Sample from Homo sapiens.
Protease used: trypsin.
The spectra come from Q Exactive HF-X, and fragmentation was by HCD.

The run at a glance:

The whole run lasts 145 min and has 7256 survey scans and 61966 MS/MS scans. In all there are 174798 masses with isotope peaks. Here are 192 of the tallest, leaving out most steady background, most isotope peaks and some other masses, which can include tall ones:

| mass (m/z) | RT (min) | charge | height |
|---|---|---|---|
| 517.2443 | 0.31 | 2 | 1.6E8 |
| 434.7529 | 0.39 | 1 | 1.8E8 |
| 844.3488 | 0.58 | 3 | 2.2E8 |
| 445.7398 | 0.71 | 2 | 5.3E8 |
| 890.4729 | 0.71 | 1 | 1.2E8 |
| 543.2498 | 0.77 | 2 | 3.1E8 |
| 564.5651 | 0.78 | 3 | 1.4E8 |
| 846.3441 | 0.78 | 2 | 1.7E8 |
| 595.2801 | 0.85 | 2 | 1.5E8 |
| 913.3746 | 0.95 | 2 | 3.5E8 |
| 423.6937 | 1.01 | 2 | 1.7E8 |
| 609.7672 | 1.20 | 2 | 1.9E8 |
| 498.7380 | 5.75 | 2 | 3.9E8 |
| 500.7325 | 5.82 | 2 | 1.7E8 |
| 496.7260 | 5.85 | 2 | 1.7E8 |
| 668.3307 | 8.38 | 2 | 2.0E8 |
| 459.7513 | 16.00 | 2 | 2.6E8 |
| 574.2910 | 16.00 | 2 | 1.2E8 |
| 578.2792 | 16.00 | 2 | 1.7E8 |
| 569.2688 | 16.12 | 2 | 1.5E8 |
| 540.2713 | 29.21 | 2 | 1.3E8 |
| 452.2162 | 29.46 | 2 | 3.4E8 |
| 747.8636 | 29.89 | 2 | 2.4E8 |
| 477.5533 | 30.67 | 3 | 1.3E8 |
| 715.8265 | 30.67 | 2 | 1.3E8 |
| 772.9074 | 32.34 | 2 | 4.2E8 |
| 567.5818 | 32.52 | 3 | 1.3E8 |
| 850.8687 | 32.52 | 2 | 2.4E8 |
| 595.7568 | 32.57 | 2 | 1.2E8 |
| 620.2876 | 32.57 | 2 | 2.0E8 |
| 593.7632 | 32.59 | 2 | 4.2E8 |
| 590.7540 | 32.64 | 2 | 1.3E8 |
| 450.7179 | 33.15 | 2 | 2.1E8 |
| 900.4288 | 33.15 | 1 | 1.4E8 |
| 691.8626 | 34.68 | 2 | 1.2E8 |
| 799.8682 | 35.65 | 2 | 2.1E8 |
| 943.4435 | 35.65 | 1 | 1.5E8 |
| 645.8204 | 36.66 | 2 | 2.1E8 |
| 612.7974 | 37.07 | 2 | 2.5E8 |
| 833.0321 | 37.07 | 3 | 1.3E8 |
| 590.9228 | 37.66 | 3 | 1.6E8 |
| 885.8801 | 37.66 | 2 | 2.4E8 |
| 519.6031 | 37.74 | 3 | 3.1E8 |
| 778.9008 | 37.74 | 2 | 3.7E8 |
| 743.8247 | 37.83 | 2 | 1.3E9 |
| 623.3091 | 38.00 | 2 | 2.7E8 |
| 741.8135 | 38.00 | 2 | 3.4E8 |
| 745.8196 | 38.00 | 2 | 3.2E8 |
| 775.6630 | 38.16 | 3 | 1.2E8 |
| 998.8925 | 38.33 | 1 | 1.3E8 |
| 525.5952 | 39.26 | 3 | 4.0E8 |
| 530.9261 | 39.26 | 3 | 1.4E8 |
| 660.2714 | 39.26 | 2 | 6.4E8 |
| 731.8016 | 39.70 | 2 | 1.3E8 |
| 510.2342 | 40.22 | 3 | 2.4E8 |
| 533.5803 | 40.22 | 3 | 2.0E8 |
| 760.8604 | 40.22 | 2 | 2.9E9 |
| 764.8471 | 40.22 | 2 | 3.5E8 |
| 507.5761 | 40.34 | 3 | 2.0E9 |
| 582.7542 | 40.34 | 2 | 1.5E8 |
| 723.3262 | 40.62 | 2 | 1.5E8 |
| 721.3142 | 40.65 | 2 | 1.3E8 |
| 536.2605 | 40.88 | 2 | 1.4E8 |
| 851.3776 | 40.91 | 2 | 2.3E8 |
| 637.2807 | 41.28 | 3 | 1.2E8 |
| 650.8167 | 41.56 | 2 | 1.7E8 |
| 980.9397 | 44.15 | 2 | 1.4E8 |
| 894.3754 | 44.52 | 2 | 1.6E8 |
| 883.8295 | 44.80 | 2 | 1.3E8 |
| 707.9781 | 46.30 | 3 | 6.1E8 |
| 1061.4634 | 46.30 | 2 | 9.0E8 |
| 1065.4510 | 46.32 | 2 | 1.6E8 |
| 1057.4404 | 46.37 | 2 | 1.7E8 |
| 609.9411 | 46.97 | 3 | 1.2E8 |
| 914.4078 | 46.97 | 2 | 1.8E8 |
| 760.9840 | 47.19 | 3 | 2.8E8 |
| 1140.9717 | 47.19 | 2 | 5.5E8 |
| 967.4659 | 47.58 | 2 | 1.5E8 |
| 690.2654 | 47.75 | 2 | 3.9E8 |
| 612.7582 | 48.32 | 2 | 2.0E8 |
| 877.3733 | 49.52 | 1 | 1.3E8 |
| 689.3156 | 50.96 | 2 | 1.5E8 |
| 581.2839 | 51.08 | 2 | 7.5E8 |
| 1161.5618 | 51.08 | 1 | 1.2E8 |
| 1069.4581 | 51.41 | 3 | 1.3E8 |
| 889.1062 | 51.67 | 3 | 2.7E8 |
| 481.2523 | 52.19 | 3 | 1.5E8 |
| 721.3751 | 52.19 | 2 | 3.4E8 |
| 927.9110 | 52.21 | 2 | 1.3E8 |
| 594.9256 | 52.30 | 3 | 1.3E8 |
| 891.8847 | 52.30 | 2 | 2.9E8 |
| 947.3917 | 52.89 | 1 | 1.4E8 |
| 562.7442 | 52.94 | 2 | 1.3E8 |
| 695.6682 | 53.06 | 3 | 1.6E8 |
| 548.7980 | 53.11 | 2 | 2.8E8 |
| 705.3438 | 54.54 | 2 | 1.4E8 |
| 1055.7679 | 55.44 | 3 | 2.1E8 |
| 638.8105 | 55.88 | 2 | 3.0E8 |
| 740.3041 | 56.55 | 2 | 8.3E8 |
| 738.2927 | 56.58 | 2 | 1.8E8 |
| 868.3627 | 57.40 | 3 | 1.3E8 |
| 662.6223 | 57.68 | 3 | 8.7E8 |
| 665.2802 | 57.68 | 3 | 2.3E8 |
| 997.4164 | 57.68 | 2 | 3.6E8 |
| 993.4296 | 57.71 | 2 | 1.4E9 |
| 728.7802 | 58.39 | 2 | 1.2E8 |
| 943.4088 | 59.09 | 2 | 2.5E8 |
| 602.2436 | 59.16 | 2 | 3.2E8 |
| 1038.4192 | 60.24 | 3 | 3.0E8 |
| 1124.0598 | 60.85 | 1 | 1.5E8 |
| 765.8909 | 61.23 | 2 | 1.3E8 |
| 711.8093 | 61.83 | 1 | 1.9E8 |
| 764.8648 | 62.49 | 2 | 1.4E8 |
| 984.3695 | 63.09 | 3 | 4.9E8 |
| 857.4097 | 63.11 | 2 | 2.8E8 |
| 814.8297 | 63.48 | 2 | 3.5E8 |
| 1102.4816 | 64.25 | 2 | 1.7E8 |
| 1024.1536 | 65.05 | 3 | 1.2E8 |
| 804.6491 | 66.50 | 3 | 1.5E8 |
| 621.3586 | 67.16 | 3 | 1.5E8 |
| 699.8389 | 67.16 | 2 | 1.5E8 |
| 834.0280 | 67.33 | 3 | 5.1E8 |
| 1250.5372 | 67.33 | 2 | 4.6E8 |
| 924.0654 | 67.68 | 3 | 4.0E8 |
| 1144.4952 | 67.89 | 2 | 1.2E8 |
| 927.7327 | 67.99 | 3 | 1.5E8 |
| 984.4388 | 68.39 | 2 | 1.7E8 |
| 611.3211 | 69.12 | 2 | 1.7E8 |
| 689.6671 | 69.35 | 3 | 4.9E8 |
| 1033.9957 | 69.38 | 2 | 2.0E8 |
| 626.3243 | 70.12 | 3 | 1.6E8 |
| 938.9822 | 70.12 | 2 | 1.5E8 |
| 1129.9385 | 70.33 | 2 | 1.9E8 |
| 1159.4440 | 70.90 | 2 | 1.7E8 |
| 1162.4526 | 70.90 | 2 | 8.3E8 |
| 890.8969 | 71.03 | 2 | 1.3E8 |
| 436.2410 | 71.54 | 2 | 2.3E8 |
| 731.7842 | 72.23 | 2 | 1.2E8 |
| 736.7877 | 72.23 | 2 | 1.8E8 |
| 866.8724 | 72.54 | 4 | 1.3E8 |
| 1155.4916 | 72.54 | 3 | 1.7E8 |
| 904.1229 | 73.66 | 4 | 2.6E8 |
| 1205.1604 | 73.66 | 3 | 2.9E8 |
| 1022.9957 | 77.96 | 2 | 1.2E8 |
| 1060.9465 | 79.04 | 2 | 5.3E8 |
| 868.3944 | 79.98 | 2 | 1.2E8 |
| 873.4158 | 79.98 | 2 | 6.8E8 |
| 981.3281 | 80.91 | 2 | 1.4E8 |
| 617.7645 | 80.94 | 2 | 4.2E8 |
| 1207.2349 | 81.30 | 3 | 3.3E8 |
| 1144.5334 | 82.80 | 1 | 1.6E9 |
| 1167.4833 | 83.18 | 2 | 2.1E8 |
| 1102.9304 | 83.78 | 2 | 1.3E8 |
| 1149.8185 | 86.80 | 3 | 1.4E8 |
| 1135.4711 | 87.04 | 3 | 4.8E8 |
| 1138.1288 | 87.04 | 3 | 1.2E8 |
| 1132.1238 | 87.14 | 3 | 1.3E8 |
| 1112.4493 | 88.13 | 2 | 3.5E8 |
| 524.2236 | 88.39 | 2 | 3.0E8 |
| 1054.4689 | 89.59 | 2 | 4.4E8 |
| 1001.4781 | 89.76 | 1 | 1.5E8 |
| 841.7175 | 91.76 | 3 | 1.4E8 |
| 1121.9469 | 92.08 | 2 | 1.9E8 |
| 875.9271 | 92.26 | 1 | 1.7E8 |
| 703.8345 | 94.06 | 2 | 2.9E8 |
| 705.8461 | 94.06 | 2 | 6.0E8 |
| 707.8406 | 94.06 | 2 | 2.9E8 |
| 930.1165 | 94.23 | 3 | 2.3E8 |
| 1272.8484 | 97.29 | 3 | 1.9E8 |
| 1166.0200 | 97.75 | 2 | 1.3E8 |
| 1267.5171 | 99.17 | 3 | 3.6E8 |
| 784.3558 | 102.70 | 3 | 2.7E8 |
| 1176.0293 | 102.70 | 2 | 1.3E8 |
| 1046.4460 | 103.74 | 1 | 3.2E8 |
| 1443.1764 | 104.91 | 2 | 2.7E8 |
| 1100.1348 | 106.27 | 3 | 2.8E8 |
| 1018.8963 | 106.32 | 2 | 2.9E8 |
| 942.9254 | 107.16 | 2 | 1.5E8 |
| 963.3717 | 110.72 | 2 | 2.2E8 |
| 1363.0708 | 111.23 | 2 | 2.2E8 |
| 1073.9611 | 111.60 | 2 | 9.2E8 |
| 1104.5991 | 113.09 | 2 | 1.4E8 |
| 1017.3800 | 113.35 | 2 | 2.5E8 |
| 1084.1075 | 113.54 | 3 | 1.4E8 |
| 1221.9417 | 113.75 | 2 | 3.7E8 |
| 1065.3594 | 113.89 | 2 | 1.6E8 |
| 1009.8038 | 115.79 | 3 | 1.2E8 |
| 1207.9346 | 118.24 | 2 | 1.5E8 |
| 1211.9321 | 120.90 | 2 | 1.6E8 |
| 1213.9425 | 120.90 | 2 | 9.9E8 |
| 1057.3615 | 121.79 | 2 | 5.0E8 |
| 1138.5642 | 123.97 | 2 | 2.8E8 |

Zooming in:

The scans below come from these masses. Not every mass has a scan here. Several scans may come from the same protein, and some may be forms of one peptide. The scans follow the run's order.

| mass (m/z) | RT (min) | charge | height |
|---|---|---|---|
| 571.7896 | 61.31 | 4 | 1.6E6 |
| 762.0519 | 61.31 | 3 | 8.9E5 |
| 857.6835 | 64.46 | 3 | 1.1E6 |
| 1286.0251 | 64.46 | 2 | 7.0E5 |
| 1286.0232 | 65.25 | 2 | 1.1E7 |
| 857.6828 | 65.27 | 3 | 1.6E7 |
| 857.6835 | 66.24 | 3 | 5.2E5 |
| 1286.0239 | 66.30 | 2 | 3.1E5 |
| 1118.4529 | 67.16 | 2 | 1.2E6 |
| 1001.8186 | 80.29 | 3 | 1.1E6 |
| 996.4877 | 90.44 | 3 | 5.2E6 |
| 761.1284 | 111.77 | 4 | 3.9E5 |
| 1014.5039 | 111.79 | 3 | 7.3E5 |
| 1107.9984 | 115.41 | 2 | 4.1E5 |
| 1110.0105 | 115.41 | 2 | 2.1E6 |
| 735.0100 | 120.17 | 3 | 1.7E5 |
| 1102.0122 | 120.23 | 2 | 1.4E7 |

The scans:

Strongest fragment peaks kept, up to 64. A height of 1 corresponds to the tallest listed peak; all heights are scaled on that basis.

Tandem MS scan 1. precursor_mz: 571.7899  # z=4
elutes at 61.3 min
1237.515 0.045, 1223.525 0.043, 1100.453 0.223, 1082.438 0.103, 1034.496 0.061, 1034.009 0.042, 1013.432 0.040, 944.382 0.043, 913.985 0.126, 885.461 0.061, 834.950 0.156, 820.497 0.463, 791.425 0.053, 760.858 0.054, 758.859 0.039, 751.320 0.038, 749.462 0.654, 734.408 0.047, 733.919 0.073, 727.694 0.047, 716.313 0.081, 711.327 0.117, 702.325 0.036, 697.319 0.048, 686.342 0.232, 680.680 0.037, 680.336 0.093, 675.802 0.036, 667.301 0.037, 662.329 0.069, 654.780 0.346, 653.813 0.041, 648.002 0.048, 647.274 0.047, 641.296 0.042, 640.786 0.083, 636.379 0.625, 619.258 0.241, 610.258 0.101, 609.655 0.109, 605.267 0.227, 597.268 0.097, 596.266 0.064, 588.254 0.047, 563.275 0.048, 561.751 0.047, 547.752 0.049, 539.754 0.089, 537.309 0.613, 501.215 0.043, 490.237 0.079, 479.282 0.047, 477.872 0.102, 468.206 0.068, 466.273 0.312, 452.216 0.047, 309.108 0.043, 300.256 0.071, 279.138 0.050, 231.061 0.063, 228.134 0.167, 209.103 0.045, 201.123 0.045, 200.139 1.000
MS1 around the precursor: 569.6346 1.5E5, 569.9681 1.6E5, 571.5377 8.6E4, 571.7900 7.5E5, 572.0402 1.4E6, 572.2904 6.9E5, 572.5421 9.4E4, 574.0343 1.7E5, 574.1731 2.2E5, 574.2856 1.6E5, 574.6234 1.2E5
Top candidate: NIDDGTSDR(+6)PYSHALVAGIDR(+6)
Reliability: confident, 99%
What each peak is: {"200.139": "a2", "209.103": "int HA", "228.134": "b2", "231.061": "int DD", "279.138": "y2-NH3", "466.273": "y4", "479.282": "y9 2+", "537.309": "y5", "609.655": "y17 3+", "636.379": "y6", "648.002": "y18 3+", "686.342": "y19 3+", "733.919": "y13 2+", "749.462": "y7", "791.425": "y14 2+", "820.497": "y8", "834.950": "y15 2+", "885.461": "y16 2+", "913.985": "y17 2+", "1223.525": "b11-NH3"}

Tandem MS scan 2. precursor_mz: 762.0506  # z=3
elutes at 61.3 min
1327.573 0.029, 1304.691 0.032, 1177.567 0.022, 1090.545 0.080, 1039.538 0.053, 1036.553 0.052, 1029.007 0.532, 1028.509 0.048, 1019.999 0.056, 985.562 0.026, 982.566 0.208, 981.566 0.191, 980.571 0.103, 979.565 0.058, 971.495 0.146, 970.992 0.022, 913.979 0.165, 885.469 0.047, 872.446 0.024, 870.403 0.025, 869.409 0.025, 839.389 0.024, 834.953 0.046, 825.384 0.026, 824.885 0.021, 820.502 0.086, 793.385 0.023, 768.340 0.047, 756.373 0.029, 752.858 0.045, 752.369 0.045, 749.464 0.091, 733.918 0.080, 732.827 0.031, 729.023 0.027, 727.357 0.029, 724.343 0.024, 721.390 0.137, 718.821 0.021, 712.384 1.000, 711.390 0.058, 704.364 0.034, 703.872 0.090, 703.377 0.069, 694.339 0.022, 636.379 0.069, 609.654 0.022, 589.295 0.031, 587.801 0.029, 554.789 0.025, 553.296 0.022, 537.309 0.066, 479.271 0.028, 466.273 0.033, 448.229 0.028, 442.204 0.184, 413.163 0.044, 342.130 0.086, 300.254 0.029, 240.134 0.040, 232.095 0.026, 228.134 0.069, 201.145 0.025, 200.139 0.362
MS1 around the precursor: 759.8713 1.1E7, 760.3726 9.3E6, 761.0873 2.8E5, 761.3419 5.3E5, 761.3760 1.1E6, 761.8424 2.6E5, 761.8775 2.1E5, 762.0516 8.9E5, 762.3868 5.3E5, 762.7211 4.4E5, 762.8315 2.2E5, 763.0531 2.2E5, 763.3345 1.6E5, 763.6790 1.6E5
Same neutral mass as scan 1, at another charge and at about the same time. Shared peaks include scan 1's y5, y6, y7, y8, y13 2+, y15 2+, y16 2+ and y17 2+.
Top candidate: NIDDGTSDR(+6)PYSHALVAGIDR(+6)
Reliability: confident, 99%
What each peak is: {"200.139": "a2", "201.145": "a2 M+1", "228.134": "b2", "466.273": "y4", "537.309": "y5", "636.379": "y6", "732.827": "b13 2+", "733.918": "y13 2+", "749.464": "y7", "756.373": "precursor-NH3 3+", "768.340": "b14 2+", "820.502": "y8", "824.885": "b15 2+", "825.384": "b15 2+ M+1", "834.953": "y15 2+", "885.469": "y16 2+", "913.979": "y17 2+", "971.495": "y18 2+", "1019.999": "y19-H2O 2+", "1029.007": "y19 2+", "1304.691": "y12", "1327.573": "b12"}

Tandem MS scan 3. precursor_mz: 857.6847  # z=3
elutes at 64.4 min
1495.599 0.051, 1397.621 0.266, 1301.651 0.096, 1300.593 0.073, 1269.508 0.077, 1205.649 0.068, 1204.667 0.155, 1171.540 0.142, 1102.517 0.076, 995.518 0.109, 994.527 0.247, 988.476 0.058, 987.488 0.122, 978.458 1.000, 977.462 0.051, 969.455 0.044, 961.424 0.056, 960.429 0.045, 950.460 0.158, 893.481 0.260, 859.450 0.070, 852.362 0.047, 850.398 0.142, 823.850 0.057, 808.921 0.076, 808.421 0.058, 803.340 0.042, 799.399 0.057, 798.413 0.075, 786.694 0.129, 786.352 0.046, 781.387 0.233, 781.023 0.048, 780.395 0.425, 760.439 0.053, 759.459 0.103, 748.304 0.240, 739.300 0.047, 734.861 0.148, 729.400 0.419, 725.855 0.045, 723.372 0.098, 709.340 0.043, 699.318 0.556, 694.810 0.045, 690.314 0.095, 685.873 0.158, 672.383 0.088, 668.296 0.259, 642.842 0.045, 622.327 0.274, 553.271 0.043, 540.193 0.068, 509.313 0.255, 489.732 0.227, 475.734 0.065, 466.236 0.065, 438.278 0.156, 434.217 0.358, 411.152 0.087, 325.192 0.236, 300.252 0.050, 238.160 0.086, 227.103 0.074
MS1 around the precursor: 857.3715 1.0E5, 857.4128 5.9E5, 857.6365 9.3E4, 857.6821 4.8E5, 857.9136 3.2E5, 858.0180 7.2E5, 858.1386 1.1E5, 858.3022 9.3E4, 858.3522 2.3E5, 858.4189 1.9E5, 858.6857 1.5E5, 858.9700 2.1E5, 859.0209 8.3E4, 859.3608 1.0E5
Top candidate: SR(+6)SESDLS(ph)QPES(ph)DEEGYALSGR(+6)
Reliability: confident, 99%
What each peak is: {"227.103": "int PE", "238.160": "y2", "325.192": "y3", "438.278": "y4", "466.236": "b4", "489.732": "b9-H3PO4 2+", "509.313": "y5", "553.271": "b5", "668.296": "b6", "672.383": "y6", "699.318": "y13-H3PO4 2+", "729.400": "y7", "739.300": "y13-H2O 2+", "748.304": "y13 2+", "781.387": "b7", "803.340": "y14-H2O 2+", "850.398": "b8-H3PO4", "969.455": "y9-H2O", "978.458": "b9-H3PO4", "987.488": "y9", "1102.517": "y10", "1171.540": "y11-H3PO4", "1269.508": "y11", "1300.593": "y12-H3PO4", "1397.621": "y13-H3PO4", "1495.599": "y13"}

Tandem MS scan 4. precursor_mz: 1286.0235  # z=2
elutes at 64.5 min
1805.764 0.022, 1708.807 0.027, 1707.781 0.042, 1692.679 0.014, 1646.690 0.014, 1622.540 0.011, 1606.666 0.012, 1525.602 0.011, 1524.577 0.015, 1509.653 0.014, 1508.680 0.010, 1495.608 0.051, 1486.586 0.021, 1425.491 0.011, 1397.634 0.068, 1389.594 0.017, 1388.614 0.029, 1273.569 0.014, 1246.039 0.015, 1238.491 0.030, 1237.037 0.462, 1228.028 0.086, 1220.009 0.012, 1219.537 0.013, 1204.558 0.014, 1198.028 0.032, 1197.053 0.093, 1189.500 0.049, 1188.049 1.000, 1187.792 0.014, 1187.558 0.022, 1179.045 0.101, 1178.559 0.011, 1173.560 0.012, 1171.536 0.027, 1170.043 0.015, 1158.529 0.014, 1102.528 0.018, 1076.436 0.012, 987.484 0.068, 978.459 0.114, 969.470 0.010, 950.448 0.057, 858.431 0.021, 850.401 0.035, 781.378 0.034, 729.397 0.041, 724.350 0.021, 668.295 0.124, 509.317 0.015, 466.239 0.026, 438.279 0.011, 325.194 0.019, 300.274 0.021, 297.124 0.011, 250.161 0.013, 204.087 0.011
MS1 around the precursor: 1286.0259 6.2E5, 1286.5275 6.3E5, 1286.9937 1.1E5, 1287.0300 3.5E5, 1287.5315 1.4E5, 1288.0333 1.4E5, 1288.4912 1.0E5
The same neutral mass as scan 3, in a different charge state and at about the same time. Shared peaks include scan 3's b6, b7, y3, y4, y5, y7, y9 and y13.
Top candidate: SR(+6)SESDLS(ph)QPES(ph)DEEGYALSGR(+6)
Reliability: confident, 99%
What each peak is: {"250.161": "b2", "325.194": "y3", "438.279": "y4", "466.239": "b4", "509.317": "y5", "668.295": "b6", "729.397": "y7", "781.378": "b7", "850.401": "b8-H3PO4", "858.431": "y8", "969.470": "y9-H2O", "978.459": "b9-H3PO4", "987.484": "y9", "1076.436": "b9", "1171.536": "y11-H3PO4", "1204.558": "b11-H3PO4", "1237.037": "precursor-H3PO4 2+", "1397.634": "y13-H3PO4", "1486.586": "b13-H3PO4", "1495.608": "y13", "1692.679": "y15-H3PO4", "1805.764": "y16-H3PO4"}

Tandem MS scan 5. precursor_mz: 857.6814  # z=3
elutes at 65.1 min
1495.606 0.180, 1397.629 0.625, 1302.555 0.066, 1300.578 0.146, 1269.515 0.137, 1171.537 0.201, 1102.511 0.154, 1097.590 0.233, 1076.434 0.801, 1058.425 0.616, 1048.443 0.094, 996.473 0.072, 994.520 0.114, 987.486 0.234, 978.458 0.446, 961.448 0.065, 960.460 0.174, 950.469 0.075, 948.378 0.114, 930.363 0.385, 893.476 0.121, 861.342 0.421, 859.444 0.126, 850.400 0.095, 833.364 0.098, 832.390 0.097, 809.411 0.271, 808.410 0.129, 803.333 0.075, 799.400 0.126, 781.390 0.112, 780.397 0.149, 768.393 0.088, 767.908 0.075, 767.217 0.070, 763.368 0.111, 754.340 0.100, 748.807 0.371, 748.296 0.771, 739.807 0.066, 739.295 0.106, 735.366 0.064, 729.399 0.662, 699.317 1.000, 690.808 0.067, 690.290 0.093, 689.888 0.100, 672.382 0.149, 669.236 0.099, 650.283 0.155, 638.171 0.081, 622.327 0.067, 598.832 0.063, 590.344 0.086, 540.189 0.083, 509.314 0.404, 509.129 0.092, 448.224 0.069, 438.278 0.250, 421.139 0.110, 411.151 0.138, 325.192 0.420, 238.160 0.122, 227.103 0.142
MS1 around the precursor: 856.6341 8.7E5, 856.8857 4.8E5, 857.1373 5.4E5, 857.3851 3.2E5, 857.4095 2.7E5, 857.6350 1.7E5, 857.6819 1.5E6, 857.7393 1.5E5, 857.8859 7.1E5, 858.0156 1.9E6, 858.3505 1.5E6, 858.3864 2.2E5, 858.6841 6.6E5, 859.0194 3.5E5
Top candidate: SR(+6)SES(ph)DLSQPES(ph)DEEGYALSGR(+6)
Reliability: possible, 45%
Also possible: SR(+6)S(ph)ESDLSQPES(ph)DEEGYALSGR(+6) (unlikely, 35%); S(ph)R(+6)SESDLSQPES(ph)DEEGYALSGR(+6) (unlikely, 15%)
What each peak is (best match): {"227.103": "int PE", "238.160": "y2", "325.192": "y3", "438.278": "y4", "448.224": "b4-H2O", "509.129": "int PES(ph)D", "509.314": "y5", "638.171": "int PES(ph)DE", "650.283": "b6-H3PO4", "672.382": "y6", "699.317": "y13-H3PO4 2+", "729.399": "y7", "739.295": "y13-H2O 2+", "763.368": "b7-H3PO4", "767.217": "int PES(ph)DEE", "803.333": "y14-H2O 2+", "850.400": "b8-H3PO4", "861.342": "b7", "930.363": "b8-H2O", "948.378": "b8", "978.458": "b9-H3PO4", "987.486": "y9", "1048.443": "a9", "1058.425": "b9-H2O", "1076.434": "b9", "1102.511": "y10", "1171.537": "y11-H3PO4", "1269.515": "y11", "1300.578": "y12-H3PO4", "1397.629": "y13-H3PO4", "1495.606": "y13"}

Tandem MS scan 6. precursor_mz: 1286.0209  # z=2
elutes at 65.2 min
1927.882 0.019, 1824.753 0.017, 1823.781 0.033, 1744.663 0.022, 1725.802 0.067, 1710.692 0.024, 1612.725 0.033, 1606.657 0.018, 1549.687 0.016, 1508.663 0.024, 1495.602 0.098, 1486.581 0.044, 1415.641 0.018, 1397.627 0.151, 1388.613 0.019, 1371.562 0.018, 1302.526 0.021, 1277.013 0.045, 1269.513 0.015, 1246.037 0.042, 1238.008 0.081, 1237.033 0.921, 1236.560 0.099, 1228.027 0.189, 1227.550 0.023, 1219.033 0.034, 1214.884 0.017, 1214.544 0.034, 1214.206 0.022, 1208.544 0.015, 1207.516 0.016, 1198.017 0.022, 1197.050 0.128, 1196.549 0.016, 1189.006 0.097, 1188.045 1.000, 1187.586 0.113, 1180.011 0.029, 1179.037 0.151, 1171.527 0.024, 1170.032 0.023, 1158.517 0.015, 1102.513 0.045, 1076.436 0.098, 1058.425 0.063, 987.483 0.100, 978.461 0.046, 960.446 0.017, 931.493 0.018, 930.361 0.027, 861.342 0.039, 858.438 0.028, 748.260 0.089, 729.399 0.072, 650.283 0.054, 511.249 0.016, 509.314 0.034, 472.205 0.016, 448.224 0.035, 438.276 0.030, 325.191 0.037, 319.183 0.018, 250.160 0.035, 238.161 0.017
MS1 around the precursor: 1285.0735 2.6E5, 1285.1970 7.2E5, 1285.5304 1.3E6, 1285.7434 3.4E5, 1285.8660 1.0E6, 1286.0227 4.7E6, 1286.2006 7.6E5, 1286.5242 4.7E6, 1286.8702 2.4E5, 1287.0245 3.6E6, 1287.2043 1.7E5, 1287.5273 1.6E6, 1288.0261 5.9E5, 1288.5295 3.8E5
Same neutral mass as scan 3, in a different charge state. A modification may sit on another residue here, which would move the fragments between the two sites. The peaks in common include scan 3's y3, y4, y5, y7, y9, y10, y11 and y13.
Top candidate: SR(+6)S(ph)ESDLSQPES(ph)DEEGYALSGR(+6)
Reliability: probable, 90%
Also possible: SR(+6)SES(ph)DLSQPES(ph)DEEGYALSGR(+6) (unlikely, 5%)
What each peak is (best match): {"238.161": "y2", "250.160": "b2", "319.183": "b3-H3PO4", "325.191": "y3", "438.276": "y4", "448.224": "b4-H3PO4", "509.314": "y5", "650.283": "b6-H3PO4", "729.399": "y7", "748.260": "b6", "858.438": "y8", "861.342": "b7", "930.361": "b8-H2O", "978.461": "b9-H3PO4", "987.483": "y9", "1058.425": "b9-H2O", "1076.436": "b9", "1102.513": "y10", "1171.527": "y11-H3PO4", "1237.033": "precursor-H3PO4 2+", "1269.513": "y11", "1277.013": "precursor-H2O 2+", "1302.526": "b11", "1371.562": "b12-H3PO4", "1397.627": "y13-H3PO4", "1486.581": "b13-H3PO4", "1495.602": "y13", "1612.725": "y15-H3PO4", "1710.692": "y15", "1725.802": "y16-H3PO4", "1744.663": "b15-H3PO4", "1823.781": "y16"}

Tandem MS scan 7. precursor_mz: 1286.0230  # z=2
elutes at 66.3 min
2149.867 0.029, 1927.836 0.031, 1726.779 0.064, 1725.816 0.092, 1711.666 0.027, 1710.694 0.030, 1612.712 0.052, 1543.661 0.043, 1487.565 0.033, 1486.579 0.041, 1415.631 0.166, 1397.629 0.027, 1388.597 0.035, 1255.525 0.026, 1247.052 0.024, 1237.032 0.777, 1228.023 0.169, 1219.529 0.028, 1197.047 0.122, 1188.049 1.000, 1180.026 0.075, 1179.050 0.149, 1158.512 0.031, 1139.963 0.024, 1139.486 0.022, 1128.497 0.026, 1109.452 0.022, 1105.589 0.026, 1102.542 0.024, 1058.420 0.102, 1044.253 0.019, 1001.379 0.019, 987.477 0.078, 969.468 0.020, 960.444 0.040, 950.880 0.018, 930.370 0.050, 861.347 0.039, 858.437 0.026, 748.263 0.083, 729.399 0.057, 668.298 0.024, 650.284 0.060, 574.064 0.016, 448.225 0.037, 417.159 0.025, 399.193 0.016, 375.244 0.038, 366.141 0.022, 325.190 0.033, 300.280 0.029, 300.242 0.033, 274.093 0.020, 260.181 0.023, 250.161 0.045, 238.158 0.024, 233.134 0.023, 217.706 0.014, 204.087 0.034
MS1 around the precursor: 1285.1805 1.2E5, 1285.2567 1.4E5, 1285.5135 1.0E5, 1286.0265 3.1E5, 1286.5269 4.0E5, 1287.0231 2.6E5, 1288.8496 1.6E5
Same neutral mass as scan 3, at another charge, but 2 min later. A modification may sit on another residue here, which would move the fragments between the two sites. Shared peaks include that scan's y2, y3, y7 and y9.
Top candidate: SR(+6)S(ph)ESDLS(ph)QPESDEEGYALSGR(+6)
Reliability: probable, 85%
Also possible: S(ph)R(+6)SESDLS(ph)QPESDEEGYALSGR(+6) (unlikely, 5%)
What each peak is (best match): {"233.134": "b2-NH3", "238.158": "y2", "250.161": "b2", "325.190": "y3", "417.159": "b3", "448.225": "b4-H3PO4", "650.284": "b6-H3PO4", "729.399": "y7", "748.263": "b6", "858.437": "y8", "861.347": "b7", "930.370": "b8-H3PO4", "969.468": "y9-H2O", "987.477": "y9", "1058.420": "b9-H3PO4", "1237.032": "precursor-H3PO4 2+", "1397.629": "y13-H2O", "1415.631": "y13", "1486.579": "b13-H3PO4", "1612.712": "y15-H3PO4", "1710.694": "y15", "1725.816": "y16-H3PO4", "1927.836": "y18-H3PO4"}

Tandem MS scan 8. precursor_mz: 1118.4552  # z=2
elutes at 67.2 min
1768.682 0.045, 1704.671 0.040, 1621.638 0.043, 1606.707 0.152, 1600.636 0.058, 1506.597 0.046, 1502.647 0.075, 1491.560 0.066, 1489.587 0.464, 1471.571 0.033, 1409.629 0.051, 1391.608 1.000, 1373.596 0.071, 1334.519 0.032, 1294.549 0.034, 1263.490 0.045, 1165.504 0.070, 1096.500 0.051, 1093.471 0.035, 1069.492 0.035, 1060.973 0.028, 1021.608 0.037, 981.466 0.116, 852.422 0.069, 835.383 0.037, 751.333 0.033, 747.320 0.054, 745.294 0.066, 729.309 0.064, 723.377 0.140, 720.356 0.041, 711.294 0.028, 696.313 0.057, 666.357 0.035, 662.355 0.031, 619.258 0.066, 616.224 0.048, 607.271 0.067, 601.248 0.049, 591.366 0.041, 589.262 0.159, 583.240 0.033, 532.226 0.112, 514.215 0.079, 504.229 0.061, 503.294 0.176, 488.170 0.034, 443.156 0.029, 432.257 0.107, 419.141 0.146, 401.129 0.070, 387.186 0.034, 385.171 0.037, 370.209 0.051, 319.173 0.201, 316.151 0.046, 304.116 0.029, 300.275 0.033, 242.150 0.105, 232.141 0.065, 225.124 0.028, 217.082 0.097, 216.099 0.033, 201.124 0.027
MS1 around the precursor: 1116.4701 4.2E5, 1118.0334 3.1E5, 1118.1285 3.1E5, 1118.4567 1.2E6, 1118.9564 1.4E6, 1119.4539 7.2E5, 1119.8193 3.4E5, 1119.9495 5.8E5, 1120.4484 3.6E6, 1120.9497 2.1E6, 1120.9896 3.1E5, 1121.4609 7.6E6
Top candidate: SESDLSQPES(ph)DEEGYALSGR
Reliability: confident, 99%
What each peak is: {"201.124": "int LS", "216.099": "int SQ", "217.082": "b2", "232.141": "y2", "304.116": "b3", "316.151": "int SDL", "319.173": "y3", "401.129": "b4-H2O", "419.141": "b4", "432.257": "y4", "503.294": "y5", "504.229": "a5", "514.215": "b5-H2O", "532.226": "b5", "601.248": "b6-H2O", "619.258": "b6", "666.357": "y6", "696.313": "y13-H3PO4 2+", "723.377": "y7", "729.309": "b7-H2O", "745.294": "y13 2+", "747.320": "b7", "852.422": "y8", "981.466": "y9", "1096.500": "y10", "1165.504": "y11-H3PO4", "1263.490": "y11", "1294.549": "y12-H3PO4", "1391.608": "y13-H3PO4", "1471.571": "y13-H2O", "1489.587": "y13", "1606.707": "y15-H3PO4", "1704.671": "y15"}

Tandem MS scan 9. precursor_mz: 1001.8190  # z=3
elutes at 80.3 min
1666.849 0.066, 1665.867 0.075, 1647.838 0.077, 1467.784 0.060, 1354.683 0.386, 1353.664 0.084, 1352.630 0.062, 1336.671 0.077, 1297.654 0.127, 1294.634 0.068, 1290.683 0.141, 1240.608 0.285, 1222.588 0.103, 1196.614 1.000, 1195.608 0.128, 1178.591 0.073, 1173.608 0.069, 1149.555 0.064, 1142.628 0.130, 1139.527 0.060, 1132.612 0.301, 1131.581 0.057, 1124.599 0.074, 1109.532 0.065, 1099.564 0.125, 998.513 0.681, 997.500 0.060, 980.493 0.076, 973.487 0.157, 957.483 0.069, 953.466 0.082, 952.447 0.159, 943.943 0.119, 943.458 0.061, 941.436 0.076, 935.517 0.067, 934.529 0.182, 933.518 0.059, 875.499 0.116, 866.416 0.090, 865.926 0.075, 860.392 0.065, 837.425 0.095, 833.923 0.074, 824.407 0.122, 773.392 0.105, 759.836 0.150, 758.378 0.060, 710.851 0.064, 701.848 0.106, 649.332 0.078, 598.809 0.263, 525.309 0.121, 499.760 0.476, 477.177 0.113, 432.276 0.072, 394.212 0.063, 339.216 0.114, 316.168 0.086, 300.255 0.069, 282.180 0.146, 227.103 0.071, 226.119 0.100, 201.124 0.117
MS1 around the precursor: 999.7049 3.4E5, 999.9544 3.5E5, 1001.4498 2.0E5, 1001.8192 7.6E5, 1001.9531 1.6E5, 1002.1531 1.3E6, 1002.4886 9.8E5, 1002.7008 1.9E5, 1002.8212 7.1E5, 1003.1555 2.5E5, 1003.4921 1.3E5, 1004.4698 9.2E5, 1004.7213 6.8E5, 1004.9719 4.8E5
Top candidate: LSVGSVTS(ph)R(+6)PST(ph)PTLGTPTPQTM(ox)SVSTK(+4)
Reliability: unlikely, 25%
Also possible: LSVGSVT(ph)SR(+6)PST(ph)PTLGTPTPQTM(ox)SVSTK(+4) (unlikely, 20%); LSVGSVTS(ph)R(+6)PS(ph)TPTLGTPTPQTM(ox)SVSTK(+4) (unlikely, 15%); LSVGSVT(ph)SR(+6)PS(ph)TPTLGTPTPQTM(ox)SVSTK(+4) (unlikely, 15%)
What each peak is (best match): {"201.124": "b2", "226.119": "int PQ", "282.180": "b3-H2O", "339.216": "y3", "499.760": "y9 2+", "525.309": "y5", "598.809": "y11 2+", "649.332": "y12 2+", "759.836": "b14-H2O 2+", "773.392": "y7", "875.499": "b9-H3PO4", "943.943": "b18-H2O 2+", "973.487": "b9", "980.493": "y9-H2O", "998.513": "y9", "1099.564": "y10", "1132.612": "y11-CH4SO", "1178.591": "y11-H2O", "1196.614": "y11", "1240.608": "b12-H3PO4", "1290.683": "y13-CH4SO", "1297.654": "y12", "1336.671": "y13-H2O", "1352.630": "y25 2+", "1354.683": "y13", "1467.784": "y14", "1647.838": "y16-H2O", "1665.867": "y16"}

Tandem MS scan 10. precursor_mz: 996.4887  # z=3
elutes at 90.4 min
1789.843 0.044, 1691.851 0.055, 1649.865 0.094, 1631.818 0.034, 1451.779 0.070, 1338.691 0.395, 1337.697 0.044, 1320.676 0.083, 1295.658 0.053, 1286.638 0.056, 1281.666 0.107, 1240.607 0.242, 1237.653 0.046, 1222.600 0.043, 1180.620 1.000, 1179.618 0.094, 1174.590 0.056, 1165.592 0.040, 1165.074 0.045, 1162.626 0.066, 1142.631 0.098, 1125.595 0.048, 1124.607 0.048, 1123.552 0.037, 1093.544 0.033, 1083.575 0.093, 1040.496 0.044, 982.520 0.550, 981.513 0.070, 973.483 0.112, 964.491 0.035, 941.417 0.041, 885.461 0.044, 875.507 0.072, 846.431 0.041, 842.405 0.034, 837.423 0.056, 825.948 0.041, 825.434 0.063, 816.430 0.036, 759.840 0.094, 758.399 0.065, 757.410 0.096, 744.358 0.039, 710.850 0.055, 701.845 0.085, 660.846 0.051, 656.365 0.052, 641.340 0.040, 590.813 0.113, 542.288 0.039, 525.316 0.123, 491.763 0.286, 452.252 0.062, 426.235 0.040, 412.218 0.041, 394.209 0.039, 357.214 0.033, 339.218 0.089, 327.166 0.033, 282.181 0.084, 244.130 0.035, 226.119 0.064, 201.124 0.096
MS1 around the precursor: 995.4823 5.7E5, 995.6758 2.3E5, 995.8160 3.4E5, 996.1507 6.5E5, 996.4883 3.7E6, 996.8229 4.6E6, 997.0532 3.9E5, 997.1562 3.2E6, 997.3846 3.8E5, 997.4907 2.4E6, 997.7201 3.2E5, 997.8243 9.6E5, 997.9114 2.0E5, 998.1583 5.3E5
Top candidate: LSVGSVTS(ph)R(+6)PST(ph)PTLGTPTPQTMSVSTK(+4)
Reliability: unlikely, 25%
Also possible: LSVGSVTS(ph)R(+6)PS(ph)TPTLGTPTPQTMSVSTK(+4) (unlikely, 20%); LSVGS(ph)VTSR(+6)PST(ph)PTLGTPTPQTMSVSTK(+4) (unlikely, 20%); LSVGS(ph)VTSR(+6)PS(ph)TPTLGTPTPQTMSVSTK(+4) (unlikely, 15%)
What each peak is (best match): {"201.124": "b2", "226.119": "int PQ", "244.130": "int SVG", "282.181": "b3-H2O", "327.166": "int TPQ", "339.218": "y3", "357.214": "b4", "426.235": "b5-H2O", "491.763": "y9 2+", "525.316": "y5", "542.288": "y10 2+", "590.813": "y11 2+", "641.340": "y12 2+", "656.365": "y6", "660.846": "y13-H2O 2+", "757.410": "y7", "759.840": "b14-H2O 2+", "816.430": "y16-H2O 2+", "825.434": "y16 2+", "875.507": "b9-H3PO4", "885.461": "y8", "973.483": "b9", "982.520": "y9", "1083.575": "y10", "1123.552": "y21-H3PO4 2+", "1180.620": "y11", "1240.607": "b12-H3PO4", "1281.666": "y12", "1295.658": "y25-H3PO4 2+", "1320.676": "y13-H2O", "1338.691": "y13", "1451.779": "y14", "1649.865": "y16", "1789.843": "b17-H2O"}

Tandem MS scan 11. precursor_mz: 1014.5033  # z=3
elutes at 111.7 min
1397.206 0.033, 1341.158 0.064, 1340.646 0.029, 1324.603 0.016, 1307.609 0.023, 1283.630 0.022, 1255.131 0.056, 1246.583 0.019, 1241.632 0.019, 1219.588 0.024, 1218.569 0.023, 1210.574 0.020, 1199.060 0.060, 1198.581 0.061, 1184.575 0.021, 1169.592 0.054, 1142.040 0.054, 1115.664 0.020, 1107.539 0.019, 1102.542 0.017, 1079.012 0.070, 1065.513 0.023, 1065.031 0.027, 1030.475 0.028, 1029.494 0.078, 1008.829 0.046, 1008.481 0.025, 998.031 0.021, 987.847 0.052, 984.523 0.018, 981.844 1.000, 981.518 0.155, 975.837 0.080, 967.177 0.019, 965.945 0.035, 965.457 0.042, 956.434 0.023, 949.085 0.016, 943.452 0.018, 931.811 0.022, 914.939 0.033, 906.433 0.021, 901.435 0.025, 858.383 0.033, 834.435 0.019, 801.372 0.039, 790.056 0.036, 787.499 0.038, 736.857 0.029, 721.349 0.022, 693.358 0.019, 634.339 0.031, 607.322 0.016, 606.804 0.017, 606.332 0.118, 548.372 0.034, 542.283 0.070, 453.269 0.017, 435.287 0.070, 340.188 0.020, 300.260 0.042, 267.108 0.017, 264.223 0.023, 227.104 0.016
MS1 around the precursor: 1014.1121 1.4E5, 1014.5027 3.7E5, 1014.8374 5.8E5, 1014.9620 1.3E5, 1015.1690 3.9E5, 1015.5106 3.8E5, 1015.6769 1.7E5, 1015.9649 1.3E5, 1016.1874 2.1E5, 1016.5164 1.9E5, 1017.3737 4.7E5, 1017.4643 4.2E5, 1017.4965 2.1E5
Top candidate: R(+6)ITNDAR(+6)EDEMEENLTQVGS(ph)ILGNLK(+4)
Reliability: confident, 99%
What each peak is: {"264.223": "y2", "435.287": "y4", "542.283": "b9 2+", "548.372": "y5", "606.332": "b5", "606.804": "b10 2+", "607.322": "y11 2+", "736.857": "b12 2+", "787.499": "y8-H3PO4", "801.372": "b13 2+", "858.383": "b14 2+", "906.433": "b15-NH3 2+", "914.939": "b15 2+", "956.434": "b16-H2O 2+", "965.457": "b16 2+", "981.844": "precursor-H3PO4 3+", "1008.481": "precursor-H2O 3+", "1008.829": "precursor-NH3 3+", "1029.494": "b17 2+", "1079.012": "b18 2+", "1107.539": "b19 2+", "1115.664": "y11-H3PO4", "1142.040": "b20-H3PO4 2+", "1169.592": "y21-H3PO4 2+", "1198.581": "b21-H3PO4 2+", "1218.569": "y21 2+", "1255.131": "b22-H3PO4 2+", "1283.630": "b23-H3PO4 2+", "1324.603": "y23-NH3 2+", "1340.646": "b24-H3PO4 2+", "1341.158": "b24-H3PO4 2+ M+1", "1397.206": "b25-H3PO4 2+"}

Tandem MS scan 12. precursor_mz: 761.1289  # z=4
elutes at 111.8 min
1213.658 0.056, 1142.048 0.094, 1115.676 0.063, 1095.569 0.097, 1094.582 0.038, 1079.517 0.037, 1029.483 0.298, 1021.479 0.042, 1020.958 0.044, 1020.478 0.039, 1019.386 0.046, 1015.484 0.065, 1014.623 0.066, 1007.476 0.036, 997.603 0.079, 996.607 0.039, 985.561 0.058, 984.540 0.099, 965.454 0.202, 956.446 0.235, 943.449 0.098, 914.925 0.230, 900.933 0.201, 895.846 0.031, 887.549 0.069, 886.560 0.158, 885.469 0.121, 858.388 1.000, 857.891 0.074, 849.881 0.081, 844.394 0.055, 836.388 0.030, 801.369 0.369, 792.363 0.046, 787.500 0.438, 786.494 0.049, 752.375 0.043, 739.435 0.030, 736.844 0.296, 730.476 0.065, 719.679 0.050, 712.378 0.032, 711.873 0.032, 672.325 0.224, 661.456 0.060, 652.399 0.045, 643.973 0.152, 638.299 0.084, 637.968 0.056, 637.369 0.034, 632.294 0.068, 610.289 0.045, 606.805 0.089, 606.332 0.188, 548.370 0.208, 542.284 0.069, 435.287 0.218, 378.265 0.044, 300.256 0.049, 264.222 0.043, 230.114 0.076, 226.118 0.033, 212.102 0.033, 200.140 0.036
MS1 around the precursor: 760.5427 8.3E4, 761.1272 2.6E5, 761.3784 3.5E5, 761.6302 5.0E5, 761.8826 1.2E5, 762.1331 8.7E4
The same neutral mass as scan 11, at another charge and at about the same time. Recurring here: scan 11's b13 2+, b14 2+, b15 2+, b16 2+, b17 2+, y2, y4 and y5.
Top candidate: R(+6)ITNDAR(+6)EDEMEENLTQVGS(ph)ILGNLK(+4)
Reliability: confident, 99%
What each peak is: {"212.102": "int TQ-H2O", "230.114": "int TQ", "264.222": "y2", "378.265": "y3", "435.287": "y4", "542.284": "b9 2+", "548.370": "y5", "606.332": "b5", "606.805": "b10 2+", "610.289": "b15 3+", "643.973": "b16 3+", "661.456": "y6", "672.325": "b11 2+", "712.378": "y13-NH3 2+", "719.679": "b18 3+", "730.476": "y7-H3PO4", "736.844": "b12 2+", "787.500": "y8-H3PO4", "792.363": "b13-H2O 2+", "801.369": "b13 2+", "849.881": "b14-NH3 2+", "858.388": "b14 2+", "885.469": "y8", "886.560": "y9-H3PO4", "914.925": "b15 2+", "956.446": "b16-H2O 2+", "965.454": "b16 2+", "984.540": "y9", "1014.623": "y10-H3PO4", "1020.478": "b17-H2O 2+", "1020.958": "b17-NH3 2+", "1029.483": "b17 2+", "1094.582": "y10-H2O", "1095.569": "y10-NH3", "1115.676": "y11-H3PO4", "1142.048": "b20-H3PO4 2+", "1213.658": "y11"}

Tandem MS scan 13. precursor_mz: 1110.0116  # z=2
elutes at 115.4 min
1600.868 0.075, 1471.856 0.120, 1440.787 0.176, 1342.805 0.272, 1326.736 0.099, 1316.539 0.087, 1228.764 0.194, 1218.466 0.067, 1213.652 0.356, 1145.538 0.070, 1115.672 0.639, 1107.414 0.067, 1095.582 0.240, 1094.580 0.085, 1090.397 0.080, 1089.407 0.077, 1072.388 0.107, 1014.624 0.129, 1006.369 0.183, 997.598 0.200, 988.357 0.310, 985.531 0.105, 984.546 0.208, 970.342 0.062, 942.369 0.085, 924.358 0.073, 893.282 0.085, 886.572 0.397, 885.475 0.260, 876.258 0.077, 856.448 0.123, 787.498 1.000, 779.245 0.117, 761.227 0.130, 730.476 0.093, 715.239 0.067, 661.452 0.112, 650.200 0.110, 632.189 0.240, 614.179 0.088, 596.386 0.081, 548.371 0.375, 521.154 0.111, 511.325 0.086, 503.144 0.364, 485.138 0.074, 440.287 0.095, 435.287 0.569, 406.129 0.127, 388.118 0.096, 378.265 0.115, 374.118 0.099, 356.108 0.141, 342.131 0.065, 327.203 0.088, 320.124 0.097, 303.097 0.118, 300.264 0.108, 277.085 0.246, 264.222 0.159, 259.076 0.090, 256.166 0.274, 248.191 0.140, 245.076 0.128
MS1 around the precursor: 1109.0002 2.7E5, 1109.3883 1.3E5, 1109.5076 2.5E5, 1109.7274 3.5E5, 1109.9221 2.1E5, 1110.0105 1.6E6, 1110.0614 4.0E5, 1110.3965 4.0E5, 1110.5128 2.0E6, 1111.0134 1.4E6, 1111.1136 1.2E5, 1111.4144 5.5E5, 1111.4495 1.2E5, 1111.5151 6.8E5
Relative to scan 12, this peptide measures about 822.48 Da lighter. The peaks in common include scan 12's y2, y3, y4, y5, y6, y8, y9 and y11.
Top candidate: EDEM(ox)EENLTQVGS(ph)ILGNLK(+4)
Reliability: confident, 99%
What each peak is: {"245.076": "b2", "259.076": "int EM(ox)-H2O", "264.222": "y2", "277.085": "int EM(ox)", "356.108": "b3-H2O", "374.118": "b3", "378.265": "y3", "388.118": "int EM(ox)E-H2O", "406.129": "int EM(ox)E", "435.287": "y4", "503.144": "b4-H2O", "521.154": "b4", "548.371": "y5", "632.189": "b5-H2O", "650.200": "b5", "661.452": "y6", "715.239": "b6-CH4SO", "730.476": "y7-H3PO4", "761.227": "b6-H2O", "779.245": "b6", "787.498": "y8-H3PO4", "876.258": "b7-NH3", "885.475": "y8", "886.572": "y9-H3PO4", "893.282": "b7", "942.369": "b8-CH4SO", "984.546": "y9", "988.357": "b8-H2O", "1006.369": "b8", "1014.624": "y10-H3PO4", "1089.407": "b9-H2O", "1090.397": "b9-NH3", "1094.580": "y10-H2O", "1095.582": "y10-NH3", "1107.414": "b9", "1115.672": "y11-H3PO4", "1213.652": "y11", "1228.764": "y12-H3PO4", "1316.539": "b11-H2O", "1326.736": "y12", "1342.805": "y13-H3PO4", "1440.787": "y13", "1471.856": "y14-H3PO4", "1600.868": "y15-H3PO4"}

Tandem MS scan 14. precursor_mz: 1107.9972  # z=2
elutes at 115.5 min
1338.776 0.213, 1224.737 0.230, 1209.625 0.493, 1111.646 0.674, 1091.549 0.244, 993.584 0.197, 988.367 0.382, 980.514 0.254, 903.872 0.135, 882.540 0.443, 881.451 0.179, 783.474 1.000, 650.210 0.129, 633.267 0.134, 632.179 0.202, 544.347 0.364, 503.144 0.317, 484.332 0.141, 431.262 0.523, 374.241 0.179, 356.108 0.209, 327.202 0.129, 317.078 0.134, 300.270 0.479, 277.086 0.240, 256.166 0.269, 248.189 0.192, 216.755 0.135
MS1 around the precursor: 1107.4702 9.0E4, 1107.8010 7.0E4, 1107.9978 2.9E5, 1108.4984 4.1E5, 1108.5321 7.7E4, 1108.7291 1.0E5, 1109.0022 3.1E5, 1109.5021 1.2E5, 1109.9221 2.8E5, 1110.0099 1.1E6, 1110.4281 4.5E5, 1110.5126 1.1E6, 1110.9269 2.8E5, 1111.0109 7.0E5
Compared with scan 13, this peptide measures about 4.03 Da lighter. Moved by the same mass: that scan's y3 to 374.241, y4 to 431.262, y5 to 544.347, y8 to 881.451, y9 to 980.514.
Top candidate: EDEM(ox)EENLTQVGS(ph)ILGNLK
Reliability: confident, 99%
What each peak is: {"277.086": "int EM(ox)", "356.108": "b3-H2O", "374.241": "y3", "431.262": "y4", "503.144": "b4-H2O", "544.347": "y5", "783.474": "y8-H3PO4", "881.451": "y8", "882.540": "y9-H3PO4", "980.514": "y9", "988.367": "b8-H2O", "1091.549": "y10-NH3", "1111.646": "y11-H3PO4", "1209.625": "y11", "1224.737": "y12-H3PO4", "1338.776": "y13-H3PO4"}

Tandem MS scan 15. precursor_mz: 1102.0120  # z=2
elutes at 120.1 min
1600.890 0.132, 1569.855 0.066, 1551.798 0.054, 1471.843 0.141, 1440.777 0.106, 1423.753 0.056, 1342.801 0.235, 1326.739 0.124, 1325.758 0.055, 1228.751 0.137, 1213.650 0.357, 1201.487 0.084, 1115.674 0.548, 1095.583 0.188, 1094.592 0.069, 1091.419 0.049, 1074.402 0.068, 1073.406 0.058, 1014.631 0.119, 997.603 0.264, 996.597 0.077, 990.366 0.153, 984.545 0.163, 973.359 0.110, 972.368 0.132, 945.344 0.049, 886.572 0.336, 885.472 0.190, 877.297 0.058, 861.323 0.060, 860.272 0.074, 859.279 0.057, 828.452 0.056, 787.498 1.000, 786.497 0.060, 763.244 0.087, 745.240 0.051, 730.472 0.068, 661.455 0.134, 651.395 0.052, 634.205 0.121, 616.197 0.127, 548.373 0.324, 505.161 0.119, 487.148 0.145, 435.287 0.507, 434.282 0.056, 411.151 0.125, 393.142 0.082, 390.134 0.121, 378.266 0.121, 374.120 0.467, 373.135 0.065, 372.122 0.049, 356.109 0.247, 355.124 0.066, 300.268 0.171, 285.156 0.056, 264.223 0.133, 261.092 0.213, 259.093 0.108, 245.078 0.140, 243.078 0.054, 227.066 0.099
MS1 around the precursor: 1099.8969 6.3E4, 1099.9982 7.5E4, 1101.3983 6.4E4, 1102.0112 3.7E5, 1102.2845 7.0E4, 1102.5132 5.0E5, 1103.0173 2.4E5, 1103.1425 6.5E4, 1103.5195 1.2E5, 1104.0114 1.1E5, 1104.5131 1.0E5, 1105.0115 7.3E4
Against scan 13, the neutral mass is about 16.00 Da lighter. The peaks in common include scan 13's y4, y5, y6, y8, y9, y11, y12 and y13. Shifted by that mass: that scan's b4 to 505.161, b5 to 634.205, b6 to 763.244, b7 to 877.297, b8 to 990.366.
Top candidate: EDEMEENLTQVGS(ph)ILGNLK(+4)
Reliability: confident, 99%
What each peak is: {"227.066": "b2-H2O", "243.078": "int EM-H2O", "245.078": "b2", "259.093": "int EE", "261.092": "int EM", "264.223": "y2", "285.156": "int QVG", "355.124": "int EEN-H2O", "356.109": "b3-H2O", "372.122": "int EME-H2O", "373.135": "int EEN", "374.120": "b3", "378.266": "y3", "390.134": "int EME", "435.287": "y4", "487.148": "b4-H2O", "505.161": "b4", "548.373": "y5", "616.197": "b5-H2O", "634.205": "b5", "661.455": "y6", "730.472": "y7-H3PO4", "745.240": "b6-H2O", "763.244": "b6", "787.498": "y8-H3PO4", "828.452": "y7", "859.279": "b7-H2O", "860.272": "b7-NH3", "877.297": "b7", "885.472": "y8", "886.572": "y9-H3PO4", "972.368": "b8-H2O", "984.545": "y9", "990.366": "b8", "1014.631": "y10-H3PO4", "1073.406": "b9-H2O", "1074.402": "b9-NH3", "1091.419": "b9", "1094.592": "y10-H2O", "1095.583": "y10-NH3", "1115.674": "y11-H3PO4", "1213.650": "y11", "1228.751": "y12-H3PO4", "1326.739": "y12", "1342.801": "y13-H3PO4", "1423.753": "y13-NH3", "1440.777": "y13", "1471.843": "y14-H3PO4", "1551.798": "y14-H2O", "1600.890": "y15-H3PO4"}

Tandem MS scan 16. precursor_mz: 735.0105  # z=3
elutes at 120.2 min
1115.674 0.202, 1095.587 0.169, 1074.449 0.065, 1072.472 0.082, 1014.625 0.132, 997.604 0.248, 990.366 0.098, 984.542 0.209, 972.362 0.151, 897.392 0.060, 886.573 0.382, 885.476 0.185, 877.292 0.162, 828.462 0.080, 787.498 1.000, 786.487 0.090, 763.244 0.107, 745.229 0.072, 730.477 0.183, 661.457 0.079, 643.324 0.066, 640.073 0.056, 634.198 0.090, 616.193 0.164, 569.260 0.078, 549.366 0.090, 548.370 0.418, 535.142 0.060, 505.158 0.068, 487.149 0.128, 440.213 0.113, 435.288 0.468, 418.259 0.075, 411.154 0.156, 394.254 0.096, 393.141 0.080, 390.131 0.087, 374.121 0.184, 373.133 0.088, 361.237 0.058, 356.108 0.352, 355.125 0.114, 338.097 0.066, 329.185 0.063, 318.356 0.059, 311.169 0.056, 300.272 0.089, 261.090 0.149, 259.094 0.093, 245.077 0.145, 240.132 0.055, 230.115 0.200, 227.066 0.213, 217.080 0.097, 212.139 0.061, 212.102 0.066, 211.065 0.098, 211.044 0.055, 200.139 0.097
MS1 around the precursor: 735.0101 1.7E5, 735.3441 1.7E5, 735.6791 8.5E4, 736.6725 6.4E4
The same neutral mass as scan 15, in a different charge state and at about the same time. Shared peaks include scan 15's b7, b8, y4, y5, y6, y7, y8 and y9.
Top candidate: EDEMEENLTQVGS(ph)ILGNLK(+4)
Reliability: confident, 99%
What each peak is: {"212.102": "int TQ-H2O", "217.080": "a2", "227.066": "b2-H2O", "230.115": "int TQ", "245.077": "b2", "259.094": "int EE", "261.090": "int EM", "311.169": "int NLT-H2O", "329.185": "int NLT", "356.108": "b3-H2O", "361.237": "y3-NH3", "374.121": "b3", "390.131": "int EME", "394.254": "y8-H3PO4 2+", "418.259": "y4-NH3", "435.288": "y4", "487.149": "b4-H2O", "505.158": "b4", "548.370": "y5", "616.193": "b5-H2O", "634.198": "b5", "661.457": "y6", "730.477": "y7-H3PO4", "745.229": "b6-H2O", "763.244": "b6", "787.498": "y8-H3PO4", "828.462": "y7", "877.292": "b7", "885.476": "y8", "886.573": "y9-H3PO4", "972.362": "b8-H2O", "984.542": "y9", "990.366": "b8", "1014.625": "y10-H3PO4", "1095.587": "y10-NH3", "1115.674": "y11-H3PO4"}

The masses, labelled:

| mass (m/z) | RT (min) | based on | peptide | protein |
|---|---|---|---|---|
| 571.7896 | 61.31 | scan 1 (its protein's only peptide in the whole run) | NIDDGTSDR(+6)PYSHALVAGIDR(+6) | RPL27 (rests on one peptide) |
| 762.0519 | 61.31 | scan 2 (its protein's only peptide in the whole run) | NIDDGTSDR(+6)PYSHALVAGIDR(+6) | RPL27 (rests on one peptide) |
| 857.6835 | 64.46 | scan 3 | SR(+6)SESDLS(ph)QPES(ph)DEEGYALSGR(+6) | HERC1 |
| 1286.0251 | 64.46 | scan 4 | SR(+6)SESDLS(ph)QPES(ph)DEEGYALSGR(+6) | HERC1 |
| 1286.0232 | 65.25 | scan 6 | SR(+6)S(ph)ESDLSQPES(ph)DEEGYALSGR(+6) (site uncertain) | HERC1 |
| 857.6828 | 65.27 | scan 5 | SR(+6)SES(ph)DLSQPES(ph)DEEGYALSGR(+6) (site uncertain) | HERC1 |
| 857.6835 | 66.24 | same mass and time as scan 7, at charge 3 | SR(+6)S(ph)ESDLS(ph)QPESDEEGYALSGR(+6) (site uncertain) | HERC1 |
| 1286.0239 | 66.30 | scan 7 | SR(+6)S(ph)ESDLS(ph)QPESDEEGYALSGR(+6) (site uncertain) | HERC1 |
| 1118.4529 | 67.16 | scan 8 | SESDLSQPES(ph)DEEGYALSGR | HERC1 |
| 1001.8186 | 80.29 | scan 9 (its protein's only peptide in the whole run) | LSVGSVTS(ph)R(+6)PST(ph)PTLGTPTPQTM(ox)SVSTK(+4) (only a guess) | TAF9, if the peptide is right (rests on one peptide) |
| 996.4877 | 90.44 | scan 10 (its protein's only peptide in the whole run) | LSVGSVTS(ph)R(+6)PST(ph)PTLGTPTPQTMSVSTK(+4) (only a guess) | TAF9, if the peptide is right (rests on one peptide) |
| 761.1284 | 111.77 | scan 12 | R(+6)ITNDAR(+6)EDEMEENLTQVGS(ph)ILGNLK(+4) | SNAP23 |
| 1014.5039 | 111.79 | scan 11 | R(+6)ITNDAR(+6)EDEMEENLTQVGS(ph)ILGNLK(+4) | SNAP23 |
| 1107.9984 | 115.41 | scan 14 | EDEM(ox)EENLTQVGS(ph)ILGNLK | SNAP23 |
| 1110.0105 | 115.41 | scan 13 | EDEM(ox)EENLTQVGS(ph)ILGNLK(+4) | SNAP23 |
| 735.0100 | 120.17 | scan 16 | EDEMEENLTQVGS(ph)ILGNLK(+4) | SNAP23 |
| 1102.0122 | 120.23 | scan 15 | EDEMEENLTQVGS(ph)ILGNLK(+4) | SNAP23 |

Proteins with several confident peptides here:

- Scans 3, 4, 5, 6, 7 and 8: 2 peptides of Probable E3 ubiquitin-protein ligase HERC1 (HERC1, Q15751). These scans cover residues 1510-1531 of its 4861 residues.
- Scans 11, 12, 13, 14, 15 and 16: 2 peptides of Synaptosomal-associated protein 23 (SNAP23, O00161). These scans cover residues 142-167 of its 211 residues.